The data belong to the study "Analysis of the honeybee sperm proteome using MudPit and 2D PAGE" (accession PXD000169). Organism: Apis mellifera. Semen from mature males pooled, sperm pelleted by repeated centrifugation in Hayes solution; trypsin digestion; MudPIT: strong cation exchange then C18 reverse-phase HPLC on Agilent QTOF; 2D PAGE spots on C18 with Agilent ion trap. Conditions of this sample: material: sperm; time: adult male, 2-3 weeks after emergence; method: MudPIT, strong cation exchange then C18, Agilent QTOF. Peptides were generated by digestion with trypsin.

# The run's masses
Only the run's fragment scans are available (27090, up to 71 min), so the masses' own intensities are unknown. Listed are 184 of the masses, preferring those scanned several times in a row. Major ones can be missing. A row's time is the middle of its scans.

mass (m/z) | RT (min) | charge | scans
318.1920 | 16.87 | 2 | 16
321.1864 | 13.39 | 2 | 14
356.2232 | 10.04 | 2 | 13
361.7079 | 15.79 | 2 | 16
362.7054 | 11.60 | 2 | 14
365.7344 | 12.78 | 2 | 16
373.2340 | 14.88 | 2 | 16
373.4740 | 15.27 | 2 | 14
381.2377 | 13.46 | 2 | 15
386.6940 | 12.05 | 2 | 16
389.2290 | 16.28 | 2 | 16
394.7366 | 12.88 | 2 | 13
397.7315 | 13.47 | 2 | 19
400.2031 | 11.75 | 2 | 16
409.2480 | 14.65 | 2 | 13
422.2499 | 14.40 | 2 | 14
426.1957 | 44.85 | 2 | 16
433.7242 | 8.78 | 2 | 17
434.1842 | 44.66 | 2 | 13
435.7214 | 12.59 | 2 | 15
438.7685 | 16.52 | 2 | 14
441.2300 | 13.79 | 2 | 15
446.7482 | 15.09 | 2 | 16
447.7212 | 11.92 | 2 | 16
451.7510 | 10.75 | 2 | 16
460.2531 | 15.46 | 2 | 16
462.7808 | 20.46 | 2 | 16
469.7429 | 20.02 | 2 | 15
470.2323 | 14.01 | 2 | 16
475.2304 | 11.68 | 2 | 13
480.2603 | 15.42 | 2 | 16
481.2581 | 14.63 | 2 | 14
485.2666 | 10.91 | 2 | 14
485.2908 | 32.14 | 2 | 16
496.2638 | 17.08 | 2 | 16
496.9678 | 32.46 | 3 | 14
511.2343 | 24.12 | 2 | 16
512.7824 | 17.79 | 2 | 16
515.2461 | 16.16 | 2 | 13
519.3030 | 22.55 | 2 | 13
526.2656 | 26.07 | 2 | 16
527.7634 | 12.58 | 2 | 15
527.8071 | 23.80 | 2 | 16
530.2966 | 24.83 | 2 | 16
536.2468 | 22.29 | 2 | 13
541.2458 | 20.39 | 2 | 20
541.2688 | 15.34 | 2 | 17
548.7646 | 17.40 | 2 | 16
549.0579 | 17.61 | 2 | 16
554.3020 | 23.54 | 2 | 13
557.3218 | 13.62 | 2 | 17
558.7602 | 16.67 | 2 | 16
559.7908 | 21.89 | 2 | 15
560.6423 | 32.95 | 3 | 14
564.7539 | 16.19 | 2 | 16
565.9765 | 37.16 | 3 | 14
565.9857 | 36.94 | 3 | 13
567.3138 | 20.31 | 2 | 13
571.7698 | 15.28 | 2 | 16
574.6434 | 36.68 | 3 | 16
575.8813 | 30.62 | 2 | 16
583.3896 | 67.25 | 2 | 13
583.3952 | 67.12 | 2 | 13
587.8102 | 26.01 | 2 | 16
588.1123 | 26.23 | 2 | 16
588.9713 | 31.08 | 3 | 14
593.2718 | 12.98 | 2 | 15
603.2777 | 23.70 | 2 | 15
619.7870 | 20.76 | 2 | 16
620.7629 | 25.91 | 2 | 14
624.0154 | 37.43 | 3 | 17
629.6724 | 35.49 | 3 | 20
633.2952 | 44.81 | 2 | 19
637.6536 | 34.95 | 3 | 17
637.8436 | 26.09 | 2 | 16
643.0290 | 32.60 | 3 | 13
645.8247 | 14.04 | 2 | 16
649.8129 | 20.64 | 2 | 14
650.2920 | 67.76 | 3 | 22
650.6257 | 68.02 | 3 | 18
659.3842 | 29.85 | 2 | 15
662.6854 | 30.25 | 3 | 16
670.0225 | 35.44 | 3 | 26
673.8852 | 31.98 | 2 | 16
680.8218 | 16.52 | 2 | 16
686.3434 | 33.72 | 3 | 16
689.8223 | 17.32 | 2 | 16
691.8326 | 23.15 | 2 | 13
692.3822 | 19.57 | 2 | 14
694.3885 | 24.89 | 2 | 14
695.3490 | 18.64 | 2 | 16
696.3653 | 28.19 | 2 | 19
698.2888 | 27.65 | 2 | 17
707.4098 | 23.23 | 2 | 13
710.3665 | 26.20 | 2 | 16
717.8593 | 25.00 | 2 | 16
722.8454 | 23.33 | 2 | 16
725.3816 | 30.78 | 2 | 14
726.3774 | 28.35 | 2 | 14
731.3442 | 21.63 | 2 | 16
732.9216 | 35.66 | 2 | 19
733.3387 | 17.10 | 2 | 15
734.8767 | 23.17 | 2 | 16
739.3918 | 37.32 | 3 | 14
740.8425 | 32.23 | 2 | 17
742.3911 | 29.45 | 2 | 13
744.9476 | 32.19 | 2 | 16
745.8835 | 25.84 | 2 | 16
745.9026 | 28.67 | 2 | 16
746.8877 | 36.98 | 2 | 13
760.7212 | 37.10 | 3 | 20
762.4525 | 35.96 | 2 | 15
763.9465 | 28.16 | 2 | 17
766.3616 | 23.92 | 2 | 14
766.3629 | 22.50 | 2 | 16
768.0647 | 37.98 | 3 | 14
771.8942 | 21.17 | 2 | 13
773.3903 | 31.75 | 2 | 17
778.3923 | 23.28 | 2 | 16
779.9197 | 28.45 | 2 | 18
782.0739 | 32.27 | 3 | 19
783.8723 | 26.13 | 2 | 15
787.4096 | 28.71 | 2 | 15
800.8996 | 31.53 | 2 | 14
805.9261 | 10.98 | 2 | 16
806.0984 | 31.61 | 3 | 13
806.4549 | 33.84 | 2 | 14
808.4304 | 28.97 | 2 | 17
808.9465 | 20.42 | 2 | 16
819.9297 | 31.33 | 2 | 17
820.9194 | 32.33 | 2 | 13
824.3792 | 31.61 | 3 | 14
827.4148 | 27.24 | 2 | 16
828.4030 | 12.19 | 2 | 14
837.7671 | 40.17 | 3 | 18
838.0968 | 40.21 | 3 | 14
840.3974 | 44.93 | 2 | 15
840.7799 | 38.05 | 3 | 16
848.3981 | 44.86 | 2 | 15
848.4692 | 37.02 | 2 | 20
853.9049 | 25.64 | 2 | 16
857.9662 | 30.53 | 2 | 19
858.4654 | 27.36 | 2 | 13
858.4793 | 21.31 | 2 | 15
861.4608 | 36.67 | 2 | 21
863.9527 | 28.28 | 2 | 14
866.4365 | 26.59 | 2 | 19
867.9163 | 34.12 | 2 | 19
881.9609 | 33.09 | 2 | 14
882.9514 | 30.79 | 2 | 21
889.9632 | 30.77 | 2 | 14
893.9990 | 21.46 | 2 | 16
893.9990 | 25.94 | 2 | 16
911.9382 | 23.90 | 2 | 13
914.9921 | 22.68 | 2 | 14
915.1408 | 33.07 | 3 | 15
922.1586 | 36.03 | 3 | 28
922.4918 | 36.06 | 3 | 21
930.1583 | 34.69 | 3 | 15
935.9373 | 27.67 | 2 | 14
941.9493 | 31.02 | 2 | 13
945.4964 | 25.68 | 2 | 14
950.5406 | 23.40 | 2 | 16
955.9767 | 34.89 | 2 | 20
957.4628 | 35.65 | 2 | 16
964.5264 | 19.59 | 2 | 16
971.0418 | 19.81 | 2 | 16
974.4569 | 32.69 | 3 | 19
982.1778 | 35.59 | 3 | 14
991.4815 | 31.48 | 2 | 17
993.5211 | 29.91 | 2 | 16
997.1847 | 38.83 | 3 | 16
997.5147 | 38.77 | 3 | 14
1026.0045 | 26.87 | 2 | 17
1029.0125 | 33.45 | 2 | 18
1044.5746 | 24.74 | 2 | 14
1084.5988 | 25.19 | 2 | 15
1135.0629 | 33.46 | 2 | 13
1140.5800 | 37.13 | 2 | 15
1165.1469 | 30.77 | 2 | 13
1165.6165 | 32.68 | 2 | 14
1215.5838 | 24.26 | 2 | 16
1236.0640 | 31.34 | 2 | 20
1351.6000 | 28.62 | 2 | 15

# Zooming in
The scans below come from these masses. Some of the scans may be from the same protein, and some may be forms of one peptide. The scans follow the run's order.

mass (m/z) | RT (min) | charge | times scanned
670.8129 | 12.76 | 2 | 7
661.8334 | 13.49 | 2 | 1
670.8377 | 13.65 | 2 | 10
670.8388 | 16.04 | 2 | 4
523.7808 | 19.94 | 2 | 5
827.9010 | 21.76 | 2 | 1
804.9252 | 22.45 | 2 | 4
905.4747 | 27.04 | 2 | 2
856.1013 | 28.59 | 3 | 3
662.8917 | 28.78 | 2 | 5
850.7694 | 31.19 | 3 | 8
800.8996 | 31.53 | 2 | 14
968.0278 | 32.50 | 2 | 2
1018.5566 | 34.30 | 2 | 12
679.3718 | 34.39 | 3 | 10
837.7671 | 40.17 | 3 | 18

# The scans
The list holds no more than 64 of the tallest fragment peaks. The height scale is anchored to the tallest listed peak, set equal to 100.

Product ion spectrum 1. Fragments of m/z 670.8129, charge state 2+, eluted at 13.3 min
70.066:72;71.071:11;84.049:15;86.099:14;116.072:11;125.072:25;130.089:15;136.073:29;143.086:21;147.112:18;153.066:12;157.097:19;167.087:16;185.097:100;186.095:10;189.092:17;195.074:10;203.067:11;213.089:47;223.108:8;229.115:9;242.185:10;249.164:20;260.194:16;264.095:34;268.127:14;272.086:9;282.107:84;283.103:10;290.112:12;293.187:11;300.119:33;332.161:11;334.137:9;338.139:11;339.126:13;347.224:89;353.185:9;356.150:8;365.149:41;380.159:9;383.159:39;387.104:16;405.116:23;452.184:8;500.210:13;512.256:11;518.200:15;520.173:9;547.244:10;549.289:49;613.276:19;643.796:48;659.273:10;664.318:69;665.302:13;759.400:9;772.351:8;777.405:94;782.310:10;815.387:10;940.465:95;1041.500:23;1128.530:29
Ion assignments: none
Top candidate: no confident match

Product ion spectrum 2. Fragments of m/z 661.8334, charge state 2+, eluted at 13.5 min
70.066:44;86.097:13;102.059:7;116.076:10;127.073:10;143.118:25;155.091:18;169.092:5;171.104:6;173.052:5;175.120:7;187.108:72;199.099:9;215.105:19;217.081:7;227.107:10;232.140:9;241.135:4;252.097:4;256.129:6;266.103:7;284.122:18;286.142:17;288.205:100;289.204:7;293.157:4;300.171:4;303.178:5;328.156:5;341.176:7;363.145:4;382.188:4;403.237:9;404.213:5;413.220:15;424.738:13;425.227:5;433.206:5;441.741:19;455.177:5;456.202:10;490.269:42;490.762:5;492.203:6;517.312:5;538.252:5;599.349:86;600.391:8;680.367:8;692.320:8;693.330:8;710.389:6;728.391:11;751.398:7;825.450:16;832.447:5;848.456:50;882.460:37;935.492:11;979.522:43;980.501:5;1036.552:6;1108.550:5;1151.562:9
Ion assignments: y(1) = 175.120, y(2) = 288.205, y(3) = 403.237, y(5) = 599.349, y(6) = 728.391, y(7) = 825.450, y(7) 2+ = 413.220, y(8) = 882.460, y(8) 2+ = 441.741, y(9) = 979.522, y(9) 2+ = 490.269, y(10) = 1108.550, b(2) = 215.105, y(6)-H2O = 710.389, y(7)-H2O 2+ = 404.213, a(2) = 187.108, EP internal = 227.107, EPG internal = 284.122, PEPVD internal = 538.252, imm(P) = 70.066, imm(L/I) = 86.097, y(2) M+1 = 289.204, y(9) 2+ M+1 = 490.762
Top candidate: DVEPGPEPVDLR - 99%
From: Neutral ceramidase (LOC409628, A0A7M7GRB8)

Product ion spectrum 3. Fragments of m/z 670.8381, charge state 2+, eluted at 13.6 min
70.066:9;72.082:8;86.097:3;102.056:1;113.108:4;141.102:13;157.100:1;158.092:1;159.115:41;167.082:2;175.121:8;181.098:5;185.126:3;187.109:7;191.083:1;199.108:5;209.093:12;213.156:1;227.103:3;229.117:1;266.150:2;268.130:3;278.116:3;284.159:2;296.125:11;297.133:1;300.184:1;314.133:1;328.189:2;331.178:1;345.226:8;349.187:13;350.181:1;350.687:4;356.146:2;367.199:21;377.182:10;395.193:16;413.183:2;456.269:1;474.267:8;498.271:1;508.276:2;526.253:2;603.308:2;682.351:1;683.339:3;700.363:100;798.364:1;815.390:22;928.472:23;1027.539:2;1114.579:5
Ion assignments: y(1) = 175.121, y(3) = 345.226, y(4) = 474.267, y(5) = 603.308, y(6) = 700.363, y(6) 2+ = 350.687, y(7) = 815.390, y(8) = 928.472, y(9) = 1027.539, y(10) = 1114.579, b(2) = 227.103, b(3) = 314.133, y(1)-NH3 = 158.092, y(6)-H2O = 682.351, y(6)-NH3 = 683.339, y(7)-NH3 = 798.364, b(2)-H2O = 209.093, b(3)-H2O = 296.125, b(4)-H2O = 395.193, b(5)-H2O = 508.276, a(1) = 102.056, a(2) = 199.108, SV-CO internal = 159.115, SV internal = 187.109, VL internal = 213.156, LD internal = 229.117, PSV-H2O internal = 266.150, PSV internal = 284.159, VLD internal = 328.189, PEE internal = 356.146, PEEGI internal = 526.253, imm(P) = 70.066, imm(V) = 72.082, imm(L/I) = 86.097, b(3)-H2O M+1 = 297.133
Top candidate: EPSVLDPEEGIR - 99%
From: Citrate synthase (410059, A0A7M7R5Z7)

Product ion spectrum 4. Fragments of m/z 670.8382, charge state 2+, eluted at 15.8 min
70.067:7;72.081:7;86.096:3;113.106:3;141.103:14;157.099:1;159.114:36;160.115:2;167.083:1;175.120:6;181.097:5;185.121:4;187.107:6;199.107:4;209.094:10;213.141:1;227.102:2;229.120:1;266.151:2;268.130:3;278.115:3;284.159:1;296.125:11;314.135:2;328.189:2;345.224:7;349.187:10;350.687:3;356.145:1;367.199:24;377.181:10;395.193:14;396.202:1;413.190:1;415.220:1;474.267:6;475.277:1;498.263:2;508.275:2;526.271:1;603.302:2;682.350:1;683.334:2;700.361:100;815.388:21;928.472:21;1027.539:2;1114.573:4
Same precursor as scan 3, but 2 min later. The peaks in common include that scan's y(3), y(4), y(6), y(6) 2+, y(7), y(8), y(9) and y(10).
Ion assignments: y(1) = 175.120, y(3) = 345.224, y(4) = 474.267, y(6) = 700.361, y(6) 2+ = 350.687, y(7) = 815.388, y(8) = 928.472, y(9) = 1027.539, y(10) = 1114.573, b(2) = 227.102, b(3) = 314.135, y(6)-H2O = 682.350, y(6)-NH3 = 683.334, b(2)-H2O = 209.094, b(3)-H2O = 296.125, b(4)-H2O = 395.193, b(5)-H2O = 508.275, a(2) = 199.107, SV-CO internal = 159.114, SV internal = 187.107, LD internal = 229.120, PSV-H2O internal = 266.151, PSV internal = 284.159, VLD internal = 328.189, PEE internal = 356.145, SVLD internal = 415.220, imm(V) = 72.081, imm(L/I) = 86.096, SV-CO internal M+1 = 160.115, b(4)-H2O M+1 = 396.202, y(4) M+1 = 475.277
Top candidate: EPSVLDPEEGIR - 99%
From: Citrate synthase (410059, A0A7M7R5Z7)

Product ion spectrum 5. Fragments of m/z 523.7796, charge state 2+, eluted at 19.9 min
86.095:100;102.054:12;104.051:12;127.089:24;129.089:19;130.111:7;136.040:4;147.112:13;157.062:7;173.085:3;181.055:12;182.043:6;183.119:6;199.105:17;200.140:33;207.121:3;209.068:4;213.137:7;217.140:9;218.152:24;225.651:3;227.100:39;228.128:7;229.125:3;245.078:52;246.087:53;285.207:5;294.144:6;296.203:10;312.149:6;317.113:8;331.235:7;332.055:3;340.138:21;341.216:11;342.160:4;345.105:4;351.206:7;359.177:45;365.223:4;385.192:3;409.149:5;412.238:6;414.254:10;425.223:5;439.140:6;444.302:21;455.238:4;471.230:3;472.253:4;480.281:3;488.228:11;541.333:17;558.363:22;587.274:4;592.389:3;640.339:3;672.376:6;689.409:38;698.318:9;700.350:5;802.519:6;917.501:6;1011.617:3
Ion assignments: y(1) = 147.112, y(2) = 218.152, y(3) = 331.235, y(5) = 558.363, y(6) = 689.409, y(8) = 917.501, b(2) = 245.078, y(2)-H2O = 200.140, y(5)-NH3 = 541.333, y(6)-NH3 = 672.376, b(6)-H2O = 698.318, a(1) = 102.054, NLI internal = 341.216, IMN internal = 359.177, IMNL internal = 472.253, imm(L/I) = 86.095, imm(M) = 104.051
Top candidate: EDIMNLIAK - 99%
From: Citrate synthase (410059, A0A7M7R5Z7)

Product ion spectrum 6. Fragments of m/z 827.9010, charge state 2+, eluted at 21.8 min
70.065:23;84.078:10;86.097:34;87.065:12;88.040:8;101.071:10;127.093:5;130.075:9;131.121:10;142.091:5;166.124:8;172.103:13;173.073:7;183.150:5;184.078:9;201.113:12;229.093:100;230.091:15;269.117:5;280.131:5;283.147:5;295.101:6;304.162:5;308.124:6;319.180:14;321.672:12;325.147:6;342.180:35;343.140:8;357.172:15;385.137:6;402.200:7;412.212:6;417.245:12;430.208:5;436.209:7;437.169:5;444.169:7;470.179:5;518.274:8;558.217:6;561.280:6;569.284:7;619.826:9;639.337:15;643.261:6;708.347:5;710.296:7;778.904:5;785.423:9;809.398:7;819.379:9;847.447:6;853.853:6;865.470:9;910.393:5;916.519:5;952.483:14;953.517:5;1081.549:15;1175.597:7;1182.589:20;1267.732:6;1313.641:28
Ion assignments: y(2) = 304.162, y(3) = 417.245, y(7) = 865.470, y(8) = 952.483, y(9) = 1081.549, y(10) = 1182.589, y(11) = 1313.641, b(2) = 229.093, b(3) = 342.180, y(7)-H2O = 847.447, b(3)-NH3 = 325.147, p-NH3 2+ = 819.379, imm(L/I) = 86.097
Top candidate: NNLMTESSFLTIER - 90%
From: Neutral ceramidase (LOC409628, A0A7M7GRB8)

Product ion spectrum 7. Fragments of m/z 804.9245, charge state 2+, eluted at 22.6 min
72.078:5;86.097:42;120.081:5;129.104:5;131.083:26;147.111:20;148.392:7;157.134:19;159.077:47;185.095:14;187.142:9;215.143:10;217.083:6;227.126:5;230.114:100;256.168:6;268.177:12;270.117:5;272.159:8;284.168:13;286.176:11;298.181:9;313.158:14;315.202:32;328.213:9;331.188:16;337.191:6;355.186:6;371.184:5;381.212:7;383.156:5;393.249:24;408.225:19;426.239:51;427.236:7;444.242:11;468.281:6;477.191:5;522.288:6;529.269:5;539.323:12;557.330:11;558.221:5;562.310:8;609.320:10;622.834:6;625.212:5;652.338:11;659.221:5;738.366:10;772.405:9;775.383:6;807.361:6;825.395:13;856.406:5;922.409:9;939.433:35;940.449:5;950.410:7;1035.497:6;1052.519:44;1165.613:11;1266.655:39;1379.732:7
Ion assignments: y(1) = 147.111, y(3) = 393.249, y(4) = 522.288, y(5) = 609.320, y(6) = 738.366, y(7) = 825.395, y(8) = 939.433, y(9) = 1052.519, y(10) = 1165.613, y(11) = 1266.655, y(12) = 1379.732, b(2) = 159.077, b(3) = 230.114, b(5) = 444.242, b(6) = 557.330, y(1)-H2O = 129.104, y(8)-NH3 = 922.409, y(9)-NH3 = 1035.497, b(5)-H2O = 426.239, b(6)-H2O = 539.323, a(2) = 131.083, IT-CO internal = 187.142, IT internal = 215.143, SE internal = 217.083, AAI internal = 256.168, AIT internal = 286.176, imm(L/I) = 86.097, imm(F) = 120.081, b(5)-H2O M+1 = 427.236, y(8) M+1 = 940.449
Top candidate: SAAITILNSESEFVK - 99%
From: Citrate synthase (410059, A0A7M7R5Z7)

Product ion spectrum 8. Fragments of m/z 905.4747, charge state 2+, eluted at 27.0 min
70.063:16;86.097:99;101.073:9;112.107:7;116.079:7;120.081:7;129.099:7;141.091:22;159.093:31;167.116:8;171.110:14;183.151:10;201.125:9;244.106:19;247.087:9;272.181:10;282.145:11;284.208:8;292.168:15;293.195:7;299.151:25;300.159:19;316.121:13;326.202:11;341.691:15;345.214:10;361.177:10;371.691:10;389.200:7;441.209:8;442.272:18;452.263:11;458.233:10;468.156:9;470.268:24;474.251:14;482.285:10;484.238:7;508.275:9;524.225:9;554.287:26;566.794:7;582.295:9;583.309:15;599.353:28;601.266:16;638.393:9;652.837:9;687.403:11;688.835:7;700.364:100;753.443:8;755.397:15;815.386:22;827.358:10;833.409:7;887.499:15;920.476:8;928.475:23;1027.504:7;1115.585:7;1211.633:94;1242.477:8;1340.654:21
Relative to scan 4, the neutral mass is about 469.27 Da heavier. Shared peaks include that scan's y(6), y(7) and y(8).
Ion assignments: y(3) = 345.214, y(4) = 474.251, y(6) = 700.364, y(7) = 815.386, y(8) = 928.475, y(9) = 1027.504, y(11) = 1211.633, y(12) = 1340.654, b(2) = 171.110, b(3) = 284.208, b(4) = 470.268, b(4)-H2O = 452.263, a(4) = 442.272, WE internal = 316.121, imm(P) = 70.063, imm(L/I) = 86.097, imm(W) = 159.093
Top candidate: GLLWEPSVLDPEEGIR - 99%
From: Citrate synthase (410059, A0A7M7R5Z7)

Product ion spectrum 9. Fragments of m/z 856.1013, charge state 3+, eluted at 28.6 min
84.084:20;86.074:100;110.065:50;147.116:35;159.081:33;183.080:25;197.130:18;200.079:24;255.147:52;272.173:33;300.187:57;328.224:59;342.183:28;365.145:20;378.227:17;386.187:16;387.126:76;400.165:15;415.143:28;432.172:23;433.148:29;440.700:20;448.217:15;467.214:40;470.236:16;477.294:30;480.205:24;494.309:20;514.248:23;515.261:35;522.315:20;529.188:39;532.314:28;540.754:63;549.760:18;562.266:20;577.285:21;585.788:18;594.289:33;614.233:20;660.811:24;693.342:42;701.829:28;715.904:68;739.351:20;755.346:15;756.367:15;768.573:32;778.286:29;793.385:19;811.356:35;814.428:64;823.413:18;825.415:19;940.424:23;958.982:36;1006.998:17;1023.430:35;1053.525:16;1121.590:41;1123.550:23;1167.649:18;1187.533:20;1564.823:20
Ion assignments: y(1) = 147.116, y(3) 2+ = 197.130, y(4) = 522.315, y(7) = 825.415, y(8) 2+ = 470.236, b(7) = 811.356, b(11) = 1187.533, b(11) 2+ = 594.289, b(15) 2+ = 814.428, b(7)-H2O = 793.385, b(8)-H2O = 940.424, b(9)-H2O 2+ = 514.248, b(10)-H2O 2+ = 549.760, b(11)-NH3 2+ = 585.788, imm(K-NH3) = 84.084
Top candidate: SLHPM(+15.99)TQFSAAITILNSESEFVK - 85%
From: Citrate synthase (410059, A0A7M7R5Z7)

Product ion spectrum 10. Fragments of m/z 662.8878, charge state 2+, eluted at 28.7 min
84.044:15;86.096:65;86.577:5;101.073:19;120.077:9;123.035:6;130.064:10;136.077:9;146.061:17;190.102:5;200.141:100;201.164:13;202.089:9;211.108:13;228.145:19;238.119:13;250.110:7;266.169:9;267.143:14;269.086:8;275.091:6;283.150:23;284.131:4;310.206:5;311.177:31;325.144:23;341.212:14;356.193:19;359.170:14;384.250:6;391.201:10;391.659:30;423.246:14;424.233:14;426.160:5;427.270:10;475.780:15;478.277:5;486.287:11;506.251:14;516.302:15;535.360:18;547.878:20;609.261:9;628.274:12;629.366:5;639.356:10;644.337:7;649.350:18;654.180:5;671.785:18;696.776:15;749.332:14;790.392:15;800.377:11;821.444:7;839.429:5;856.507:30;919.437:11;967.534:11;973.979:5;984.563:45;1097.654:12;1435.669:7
Ion assignments: y(4) = 516.302, y(5) = 629.366, y(7) = 856.507, y(8) = 984.563, y(9) = 1097.654, b(3) = 341.212, y(8)-NH3 = 967.534, b(2)-NH3 = 211.108, a(2) = 200.141, IQN internal = 356.193, imm(Q-NH3) = 84.044, imm(L/I) = 86.096, imm(Q) = 101.073
Top candidate: NIIQNILNLNR - 99%
From: IQ and AAA domain-containing protein 1-like (725200, A0A7M7FYL5)

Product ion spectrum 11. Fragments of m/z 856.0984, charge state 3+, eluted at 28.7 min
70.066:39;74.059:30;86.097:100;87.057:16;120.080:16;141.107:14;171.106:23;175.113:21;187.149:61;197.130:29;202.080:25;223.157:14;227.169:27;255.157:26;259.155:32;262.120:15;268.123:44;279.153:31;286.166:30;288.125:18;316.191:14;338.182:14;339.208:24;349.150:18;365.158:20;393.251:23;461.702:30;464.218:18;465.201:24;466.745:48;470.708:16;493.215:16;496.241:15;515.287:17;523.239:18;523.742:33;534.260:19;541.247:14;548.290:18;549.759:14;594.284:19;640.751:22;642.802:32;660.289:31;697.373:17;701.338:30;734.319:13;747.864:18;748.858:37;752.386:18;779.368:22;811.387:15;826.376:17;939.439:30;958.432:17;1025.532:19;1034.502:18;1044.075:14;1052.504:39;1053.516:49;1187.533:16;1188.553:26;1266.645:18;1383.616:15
The same precursor as scan 9 and at about the same time. Shared peaks include that scan's b(11), b(11) 2+ and y(3) 2+.
Ion assignments: y(1) 2+ = 74.059, y(3) = 393.251, y(3) 2+ = 197.130, y(8) = 939.439, y(9) = 1052.504, y(11) = 1266.645, b(3) = 338.182, b(7) = 811.387, b(8) = 958.432, b(9) 2+ = 523.239, b(11) = 1187.533, b(11) 2+ = 594.284, b(13) 2+ = 701.338, y(8)-NH3 2+ = 461.702, y(9)-H2O = 1034.502, y(14)-H2O 2+ = 752.386, b(8)-H2O 2+ = 470.708, b(10)-H2O 2+ = 549.759, b(13)-H2O = 1383.616, b(14)-H2O 2+ = 748.858, TQFS internal = 464.218, imm(P) = 70.066, imm(L/I) = 86.097, imm(N) = 87.057, imm(F) = 120.080, y(9) M+1 = 1053.516
Top candidate: SLHPM(+15.99)TQFSAAITILNSESEFVK - 98%
From: Citrate synthase (410059, A0A7M7R5Z7)

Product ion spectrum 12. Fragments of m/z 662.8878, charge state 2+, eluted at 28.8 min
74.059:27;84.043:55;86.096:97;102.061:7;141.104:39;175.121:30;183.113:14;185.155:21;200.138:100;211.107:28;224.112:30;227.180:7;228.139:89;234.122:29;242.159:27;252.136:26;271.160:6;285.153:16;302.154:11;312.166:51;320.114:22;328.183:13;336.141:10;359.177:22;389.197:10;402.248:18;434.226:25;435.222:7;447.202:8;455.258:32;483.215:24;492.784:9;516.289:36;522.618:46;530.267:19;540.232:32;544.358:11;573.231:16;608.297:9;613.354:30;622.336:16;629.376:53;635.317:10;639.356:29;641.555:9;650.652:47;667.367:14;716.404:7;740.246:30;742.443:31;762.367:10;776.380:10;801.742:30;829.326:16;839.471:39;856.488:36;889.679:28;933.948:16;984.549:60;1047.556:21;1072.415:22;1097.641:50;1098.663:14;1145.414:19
Same precursor as scan 10 and at about the same time. Recurring here: scan 10's y(5), y(7), y(8) and y(9).
Ion assignments: y(1) = 175.121, y(3) = 402.248, y(4) = 516.289, y(5) = 629.376, y(6) = 742.443, y(7) = 856.488, y(8) = 984.549, y(8) 2+ = 492.784, y(9) = 1097.641, b(2) = 228.139, y(7)-NH3 = 839.471, b(2)-NH3 = 211.107, a(2) = 200.138, NILN internal = 455.258, imm(Q-NH3) = 84.043, imm(L/I) = 86.096
Top candidate: NIIQNILNLNR - 99%
From: IQ and AAA domain-containing protein 1-like (725200, A0A7M7FYL5)

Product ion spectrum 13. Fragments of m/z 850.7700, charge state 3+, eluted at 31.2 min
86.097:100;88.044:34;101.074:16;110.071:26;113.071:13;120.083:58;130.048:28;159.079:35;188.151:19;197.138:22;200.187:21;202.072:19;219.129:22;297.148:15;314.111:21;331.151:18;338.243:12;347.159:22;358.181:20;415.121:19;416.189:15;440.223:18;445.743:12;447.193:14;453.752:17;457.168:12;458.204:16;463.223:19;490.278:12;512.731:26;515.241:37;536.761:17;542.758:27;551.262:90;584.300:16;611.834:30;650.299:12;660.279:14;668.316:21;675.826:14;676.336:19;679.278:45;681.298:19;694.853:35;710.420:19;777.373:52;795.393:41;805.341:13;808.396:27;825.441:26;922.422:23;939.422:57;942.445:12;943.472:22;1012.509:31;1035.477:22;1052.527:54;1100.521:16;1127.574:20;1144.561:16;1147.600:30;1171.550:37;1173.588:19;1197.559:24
Against scan 11, this peptide measures about 15.99 Da lighter. Recurring here: scan 11's y(8) and y(9). Moved by the same mass, divided by the ion's charge: scan 11's b(7) to 795.393, b(8) to 942.445, b(9) 2+ to 515.241, b(11) to 1171.550.
Ion assignments: y(8) = 939.422, y(9) = 1052.527, b(7) = 795.393, b(8) = 942.445, b(9) 2+ = 515.241, b(10) = 1100.521, b(11) = 1171.550, y(7)-NH3 = 808.396, y(8)-NH3 = 922.422, y(9)-NH3 = 1035.477, y(10)-H2O = 1147.600, b(7)-H2O = 777.373, b(8)-NH3 2+ = 463.223, b(21)-NH3 2+ = 1144.561, PMTQ internal = 458.204, imm(L/I) = 86.097, imm(H) = 110.071, imm(F) = 120.083
Top candidate: SLHPMTQFSAAITILNSESEFVK - 90%
From: Citrate synthase (410059, A0A7M7R5Z7)

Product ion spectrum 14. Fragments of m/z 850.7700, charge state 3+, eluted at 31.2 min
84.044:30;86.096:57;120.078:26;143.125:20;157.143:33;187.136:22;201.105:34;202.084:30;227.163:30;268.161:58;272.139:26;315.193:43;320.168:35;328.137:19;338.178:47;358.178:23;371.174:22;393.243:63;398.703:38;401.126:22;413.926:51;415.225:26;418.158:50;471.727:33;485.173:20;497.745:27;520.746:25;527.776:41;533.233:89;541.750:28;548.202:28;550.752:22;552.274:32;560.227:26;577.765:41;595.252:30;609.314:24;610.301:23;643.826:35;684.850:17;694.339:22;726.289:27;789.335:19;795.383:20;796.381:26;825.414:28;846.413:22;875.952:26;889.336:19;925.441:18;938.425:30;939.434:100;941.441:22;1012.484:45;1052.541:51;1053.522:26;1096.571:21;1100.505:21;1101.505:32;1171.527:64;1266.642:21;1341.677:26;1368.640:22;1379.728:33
Same precursor as scan 13 and at about the same time. Recurring here: scan 13's b(7), b(10), b(11), y(8) and y(9).
Ion assignments: y(3) = 393.243, y(5) = 609.314, y(8) = 939.434, y(9) = 1052.541, y(11) = 1266.642, y(12) = 1379.728, b(3) = 338.178, b(7) = 795.383, b(8) 2+ = 471.727, b(10) = 1100.505, b(10) 2+ = 550.752, b(11) = 1171.527, b(3)-H2O = 320.168, b(10)-H2O 2+ = 541.750, b(11)-NH3 2+ = 577.765, b(13)-NH3 = 1368.640, NSES internal = 418.158, imm(E-H2O) = 84.044, imm(L/I) = 86.096, imm(F) = 120.078
Top candidate: SLHPMTQFSAAITILNSESEFVK - 99%
From: Citrate synthase (410059, A0A7M7R5Z7)

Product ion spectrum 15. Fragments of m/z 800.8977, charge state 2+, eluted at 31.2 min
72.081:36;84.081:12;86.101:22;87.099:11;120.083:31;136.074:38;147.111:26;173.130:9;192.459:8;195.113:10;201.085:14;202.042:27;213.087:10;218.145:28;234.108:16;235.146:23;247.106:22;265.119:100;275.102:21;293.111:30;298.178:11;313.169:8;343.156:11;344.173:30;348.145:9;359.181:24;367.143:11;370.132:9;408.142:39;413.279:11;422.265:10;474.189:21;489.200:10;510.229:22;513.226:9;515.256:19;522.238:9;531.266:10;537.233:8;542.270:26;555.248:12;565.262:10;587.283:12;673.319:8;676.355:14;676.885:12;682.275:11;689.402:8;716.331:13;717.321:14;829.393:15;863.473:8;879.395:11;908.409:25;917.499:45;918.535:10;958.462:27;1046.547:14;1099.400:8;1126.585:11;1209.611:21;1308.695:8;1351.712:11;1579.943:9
Against scan 5, this peptide measures about 554.24 Da heavier. Recurring here: that scan's y(1), y(2), y(6) and y(8).
Ion assignments: y(1) = 147.111, y(2) = 218.145, y(6) = 689.402, y(8) = 917.499, y(9) = 1046.547, y(10) = 1209.611, y(11) = 1308.695, b(2) = 293.111, b(4) = 555.248, y(9)-NH3 2+ = 515.256, b(2)-H2O = 275.102, b(4)-H2O = 537.233, a(2) = 265.119, YED internal = 408.142, EDIM internal = 489.200, imm(V) = 72.081, imm(K-NH3) = 84.081, imm(Y) = 136.074
Top candidate: EYVYEDIMNLIAK - 99%
From: Citrate synthase (410059, A0A7M7R5Z7)

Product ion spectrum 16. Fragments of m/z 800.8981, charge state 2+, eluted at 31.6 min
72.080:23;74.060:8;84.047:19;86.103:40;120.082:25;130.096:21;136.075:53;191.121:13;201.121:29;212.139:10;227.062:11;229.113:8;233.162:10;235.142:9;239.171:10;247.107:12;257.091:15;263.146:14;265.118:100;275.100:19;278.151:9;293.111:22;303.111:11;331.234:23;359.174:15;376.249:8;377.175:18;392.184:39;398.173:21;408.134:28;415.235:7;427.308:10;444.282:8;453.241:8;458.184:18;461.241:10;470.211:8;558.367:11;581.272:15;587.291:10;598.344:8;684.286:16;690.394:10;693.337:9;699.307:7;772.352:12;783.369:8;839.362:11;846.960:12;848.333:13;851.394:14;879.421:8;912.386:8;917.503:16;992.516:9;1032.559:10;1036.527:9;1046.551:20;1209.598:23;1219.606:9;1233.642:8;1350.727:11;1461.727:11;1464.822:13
The same precursor as scan 15 and at about the same time. Shared peaks include that scan's b(2), y(8), y(9) and y(10).
Ion assignments: y(3) = 331.234, y(5) = 558.367, y(8) = 917.503, y(9) = 1046.551, y(10) = 1209.598, b(2) = 293.111, b(3) = 392.184, b(5) = 684.286, b(7) = 912.386, y(2)-NH3 = 201.121, b(2)-H2O = 275.100, a(2) = 265.118, DI internal = 229.113, IMN internal = 359.174, YED internal = 408.134, imm(V) = 72.080, imm(Y) = 136.075
Top candidate: EYVYEDIMNLIAK - 99%
From: Citrate synthase (410059, A0A7M7R5Z7)

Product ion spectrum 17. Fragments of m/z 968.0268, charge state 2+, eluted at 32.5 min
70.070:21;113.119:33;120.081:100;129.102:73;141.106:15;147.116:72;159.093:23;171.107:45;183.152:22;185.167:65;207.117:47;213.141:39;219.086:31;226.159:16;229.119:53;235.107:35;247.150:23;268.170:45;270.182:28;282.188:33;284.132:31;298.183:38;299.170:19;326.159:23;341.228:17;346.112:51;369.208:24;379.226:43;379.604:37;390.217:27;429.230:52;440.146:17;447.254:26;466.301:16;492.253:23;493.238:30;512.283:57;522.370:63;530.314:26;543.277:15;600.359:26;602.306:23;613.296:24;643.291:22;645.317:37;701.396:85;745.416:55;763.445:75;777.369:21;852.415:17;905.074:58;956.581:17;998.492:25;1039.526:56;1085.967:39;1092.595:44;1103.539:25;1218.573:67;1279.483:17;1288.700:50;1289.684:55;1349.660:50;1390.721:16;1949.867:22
Ion assignments: y(1) = 147.116, y(3) = 390.217, y(5) = 600.359, y(6) = 701.396, y(9) = 1092.595, y(11) = 1288.700, b(4) = 447.254, b(9) = 956.581, y(1)-H2O = 129.102, b(3)-H2O = 282.188, a(2) = 185.167, VTP internal = 298.183, LYDT internal = 493.238, imm(F) = 120.081, imm(W) = 159.093, y(11) M+1 = 1289.684
Top candidate: LVSFVTPVLYDTPIWGK - 99%
From: Neutral ceramidase (LOC409628, A0A7M7GRB8)

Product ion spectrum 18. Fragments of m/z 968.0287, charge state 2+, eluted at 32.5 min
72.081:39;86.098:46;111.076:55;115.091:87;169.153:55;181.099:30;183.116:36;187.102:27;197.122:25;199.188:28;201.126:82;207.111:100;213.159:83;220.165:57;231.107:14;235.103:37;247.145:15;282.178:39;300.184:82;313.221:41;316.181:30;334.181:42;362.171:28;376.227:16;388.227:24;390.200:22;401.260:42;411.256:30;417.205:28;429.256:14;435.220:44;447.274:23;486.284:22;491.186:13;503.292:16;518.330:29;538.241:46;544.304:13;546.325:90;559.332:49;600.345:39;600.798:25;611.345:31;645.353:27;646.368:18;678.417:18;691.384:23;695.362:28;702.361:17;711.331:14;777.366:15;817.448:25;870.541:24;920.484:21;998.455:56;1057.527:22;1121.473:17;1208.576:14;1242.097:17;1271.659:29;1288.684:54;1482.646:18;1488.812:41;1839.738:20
Ion assignments: y(3) = 390.200, y(4) = 503.292, y(5) = 600.345, y(11) = 1288.684, y(12) 2+ = 695.362, y(13) = 1488.812, b(2) = 213.159, b(3) = 300.184, b(4) = 447.274, b(5) = 546.325, y(2)-NH3 = 187.102, y(4)-NH3 = 486.284, y(11)-NH3 = 1271.659, b(3)-H2O = 282.178, b(4)-H2O = 429.256, a(5) = 518.330, TPVL internal = 411.256, SFVT internal = 435.220, imm(V) = 72.081, imm(L/I) = 86.098
Top candidate: LVSFVTPVLYDTPIWGK - 99%
From: Neutral ceramidase (LOC409628, A0A7M7GRB8)

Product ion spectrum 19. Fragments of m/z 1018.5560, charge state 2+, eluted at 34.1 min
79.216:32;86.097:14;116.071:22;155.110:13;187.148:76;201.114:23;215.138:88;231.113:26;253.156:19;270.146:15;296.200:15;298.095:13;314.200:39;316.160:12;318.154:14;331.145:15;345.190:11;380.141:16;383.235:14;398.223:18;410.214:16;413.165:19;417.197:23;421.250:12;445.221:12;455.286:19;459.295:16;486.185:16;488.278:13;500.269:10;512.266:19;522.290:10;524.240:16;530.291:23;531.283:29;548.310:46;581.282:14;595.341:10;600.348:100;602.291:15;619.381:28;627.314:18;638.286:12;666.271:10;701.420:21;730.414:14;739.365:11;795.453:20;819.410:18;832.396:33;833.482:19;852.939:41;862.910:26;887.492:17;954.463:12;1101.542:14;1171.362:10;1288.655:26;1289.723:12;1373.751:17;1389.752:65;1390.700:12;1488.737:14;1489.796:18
Compared with scan 17, this peptide measures about 101.06 Da heavier. The peaks in common include scan 17's y(5). Shifted by that mass: scan 17's b(4) to 548.310 (b(5) here), y(11) to 1389.752 (y(12) here).
Ion assignments: y(5) = 600.348, y(6) = 701.420, y(11) = 1288.655, y(12) = 1389.752, b(2) = 215.138, b(3) = 314.200, b(5) = 548.310, y(15)-H2O 2+ = 852.939, b(3)-H2O = 296.200, b(4)-H2O = 383.235, b(5)-H2O = 530.291, b(7)-H2O = 730.414, a(2) = 187.148, YDT internal = 380.141, imm(L/I) = 86.097
Top candidate: TLVSFVTPVLYDTPIWGK - 90%
From: Neutral ceramidase (LOC409628, A0A7M7GRB8)

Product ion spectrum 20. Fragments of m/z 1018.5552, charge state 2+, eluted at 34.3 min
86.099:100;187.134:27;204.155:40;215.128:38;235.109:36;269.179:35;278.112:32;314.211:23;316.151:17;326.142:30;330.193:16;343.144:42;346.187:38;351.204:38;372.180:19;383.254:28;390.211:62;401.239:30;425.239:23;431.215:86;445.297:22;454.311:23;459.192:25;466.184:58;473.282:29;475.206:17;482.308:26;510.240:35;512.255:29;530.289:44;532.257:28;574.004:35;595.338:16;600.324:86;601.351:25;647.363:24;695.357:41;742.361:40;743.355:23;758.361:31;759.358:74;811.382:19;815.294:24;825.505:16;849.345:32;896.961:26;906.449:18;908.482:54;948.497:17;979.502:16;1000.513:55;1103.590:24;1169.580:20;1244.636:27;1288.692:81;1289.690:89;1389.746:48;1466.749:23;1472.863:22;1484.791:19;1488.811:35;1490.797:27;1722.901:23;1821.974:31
Relative to scan 18, the neutral mass is about 101.05 Da heavier. The peaks in common include that scan's y(3), y(11), y(12) 2+ and y(13). Moved by the same mass: scan 18's b(2) to 314.211 (b(3) here), b(3) to 401.239 (b(4) here), b(5) to 647.363 (b(6) here).
Ion assignments: y(3) = 390.211, y(8) = 979.502, y(11) = 1288.692, y(12) = 1389.746, y(12) 2+ = 695.357, y(13) = 1488.811, y(15) = 1722.901, y(16) = 1821.974, b(3) = 314.211, b(4) = 401.239, b(6) = 647.363, b(5)-H2O = 530.289, PVLY internal = 473.282, imm(L/I) = 86.099, y(11) M+1 = 1289.690
Top candidate: TLVSFVTPVLYDTPIWGK - 90%
From: Neutral ceramidase (LOC409628, A0A7M7GRB8)

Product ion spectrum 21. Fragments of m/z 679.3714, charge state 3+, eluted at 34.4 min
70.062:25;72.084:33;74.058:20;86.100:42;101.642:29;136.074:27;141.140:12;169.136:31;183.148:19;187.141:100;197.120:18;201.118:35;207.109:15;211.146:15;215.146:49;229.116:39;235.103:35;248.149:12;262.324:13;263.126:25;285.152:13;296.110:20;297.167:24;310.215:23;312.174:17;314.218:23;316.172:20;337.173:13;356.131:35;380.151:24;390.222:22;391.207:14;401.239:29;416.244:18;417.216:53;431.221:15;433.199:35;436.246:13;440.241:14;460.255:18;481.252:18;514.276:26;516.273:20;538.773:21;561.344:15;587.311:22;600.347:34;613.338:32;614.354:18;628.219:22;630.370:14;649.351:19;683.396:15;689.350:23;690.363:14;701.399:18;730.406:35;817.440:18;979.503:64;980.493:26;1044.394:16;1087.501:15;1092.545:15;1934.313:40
The same neutral mass as scan 20, at another charge and at about the same time. The peaks in common include that scan's b(3), b(4) and y(8).
Ion assignments: y(1) 2+ = 74.058, y(3) = 390.222, y(5) = 600.347, y(6) = 701.399, y(8) = 979.503, y(9) = 1092.545, b(2) = 215.146, b(3) = 314.218, b(4) = 401.239, y(6)-H2O = 683.396, y(8)-H2O 2+ = 481.252, y(10)-H2O 2+ = 587.311, b(7)-H2O = 730.406, a(2) = 187.141, PVL internal = 310.215, YDT internal = 380.151, PVLYDT internal = 689.350, imm(P) = 70.062, imm(Y) = 136.074, PVLYDT internal M+1 = 690.363, y(8) M+1 = 980.493
Top candidate: TLVSFVTPVLYDTPIWGK - 99%
From: Neutral ceramidase (LOC409628, A0A7M7GRB8)

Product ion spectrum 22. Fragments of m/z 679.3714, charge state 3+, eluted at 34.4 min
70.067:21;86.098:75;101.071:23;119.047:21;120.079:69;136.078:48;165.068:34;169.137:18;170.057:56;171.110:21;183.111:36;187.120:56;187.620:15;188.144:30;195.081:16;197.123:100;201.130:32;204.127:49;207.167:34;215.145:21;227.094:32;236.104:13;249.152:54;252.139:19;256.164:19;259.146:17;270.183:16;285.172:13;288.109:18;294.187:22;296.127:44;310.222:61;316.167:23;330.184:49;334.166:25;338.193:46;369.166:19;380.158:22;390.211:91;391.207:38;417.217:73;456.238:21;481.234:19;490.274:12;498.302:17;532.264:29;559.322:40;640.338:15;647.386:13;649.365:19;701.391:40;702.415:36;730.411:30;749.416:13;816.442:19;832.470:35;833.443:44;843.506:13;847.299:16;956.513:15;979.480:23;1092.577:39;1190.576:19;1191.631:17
Relative to scan 18, this peptide measures about 101.05 Da heavier. Shared peaks include that scan's y(3). Shifted by that mass: scan 18's b(5) to 647.386 (b(6) here), y(5) to 701.391 (y(6) here).
Ion assignments: y(2) = 204.127, y(3) = 390.211, y(6) = 701.391, y(7) = 816.442, y(8) = 979.480, y(9) = 1092.577, y(10) = 1191.631, b(2) = 215.145, b(6) = 647.386, y(8)-H2O 2+ = 481.234, b(2)-H2O = 197.123, b(7)-H2O = 730.411, imm(P) = 70.067, imm(L/I) = 86.098, imm(F) = 120.079, imm(Y) = 136.078, y(3) M+1 = 391.207
Top candidate: TLVSFVTPVLYDTPIWGK - 99%
From: Neutral ceramidase (LOC409628, A0A7M7GRB8)

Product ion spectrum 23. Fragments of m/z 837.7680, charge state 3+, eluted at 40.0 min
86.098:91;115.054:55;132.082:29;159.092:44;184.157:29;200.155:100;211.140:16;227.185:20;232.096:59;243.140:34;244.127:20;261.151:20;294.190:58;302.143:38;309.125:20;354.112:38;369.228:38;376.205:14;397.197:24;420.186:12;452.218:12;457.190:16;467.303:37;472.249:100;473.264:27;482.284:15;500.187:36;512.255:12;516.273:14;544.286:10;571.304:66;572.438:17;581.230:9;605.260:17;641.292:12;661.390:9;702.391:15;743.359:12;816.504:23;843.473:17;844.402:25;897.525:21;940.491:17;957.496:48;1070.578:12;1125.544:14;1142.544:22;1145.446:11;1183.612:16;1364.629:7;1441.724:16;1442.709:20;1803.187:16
Ion assignments: y(2) = 261.151, y(4) = 472.249, y(5) = 571.304, y(7) = 743.359, y(8) = 844.402, y(9) = 957.496, y(10) = 1070.578, b(11) = 1142.544, b(13) = 1441.724, y(2)-H2O = 243.140, y(2)-NH3 = 244.127, y(9)-NH3 = 940.491, a(3) = 232.096, imm(L/I) = 86.098, imm(W) = 159.092, b(13) M+1 = 1442.709
Top candidate: DGSEPLPEGLFWLLITGDVPNNK - 90%
From: Citrate synthase (410059, A0A7M7R5Z7)

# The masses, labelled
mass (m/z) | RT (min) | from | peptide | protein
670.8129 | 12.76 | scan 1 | unlabelled | -
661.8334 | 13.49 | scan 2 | DVEPGPEPVDLR | Neutral ceramidase (A0A7M7GRB8)
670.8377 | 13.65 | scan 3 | EPSVLDPEEGIR | Citrate synthase (A0A7M7R5Z7)
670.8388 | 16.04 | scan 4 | EPSVLDPEEGIR | Citrate synthase (A0A7M7R5Z7)
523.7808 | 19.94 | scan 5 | EDIMNLIAK | Citrate synthase (A0A7M7R5Z7)
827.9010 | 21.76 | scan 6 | NNLMTESSFLTIER | Neutral ceramidase (A0A7M7GRB8)
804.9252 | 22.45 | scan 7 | SAAITILNSESEFVK | Citrate synthase (A0A7M7R5Z7)
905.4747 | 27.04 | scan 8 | GLLWEPSVLDPEEGIR | Citrate synthase (A0A7M7R5Z7)
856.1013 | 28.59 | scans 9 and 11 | SLHPM(+15.99)TQFSAAITILNSESEFVK | Citrate synthase (A0A7M7R5Z7)
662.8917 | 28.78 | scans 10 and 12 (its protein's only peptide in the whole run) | NIIQNILNLNR | IQ and AAA domain-containing protein 1-like (A0A7M7FYL5) (rests on one peptide)
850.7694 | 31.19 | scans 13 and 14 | SLHPMTQFSAAITILNSESEFVK | Citrate synthase (A0A7M7R5Z7)
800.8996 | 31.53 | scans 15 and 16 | EYVYEDIMNLIAK | Citrate synthase (A0A7M7R5Z7)
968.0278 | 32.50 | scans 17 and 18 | LVSFVTPVLYDTPIWGK | Neutral ceramidase (A0A7M7GRB8)
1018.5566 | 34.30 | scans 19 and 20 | TLVSFVTPVLYDTPIWGK | Neutral ceramidase (A0A7M7GRB8)
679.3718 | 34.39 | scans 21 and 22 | TLVSFVTPVLYDTPIWGK | Neutral ceramidase (A0A7M7GRB8)
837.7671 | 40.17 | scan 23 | DGSEPLPEGLFWLLITGDVPNNK | Citrate synthase (A0A7M7R5Z7)

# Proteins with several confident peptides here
- Scans 2, 6, 17, 18, 19, 20, 21 and 22: 4 peptides of Neutral ceramidase (LOC409628, A0A7M7GRB8). These scans cover residues 551-562, 565-582 and 612-625 of its 715 residues.
- Scans 3, 4, 5, 7, 8, 9, 11, 13, 14, 15, 16 and 23: 7 peptides of Citrate synthase (410059, A0A7M7R5Z7). These scans cover residues 77-92, 110-132, 161-183 and 196-208 of its 462 residues.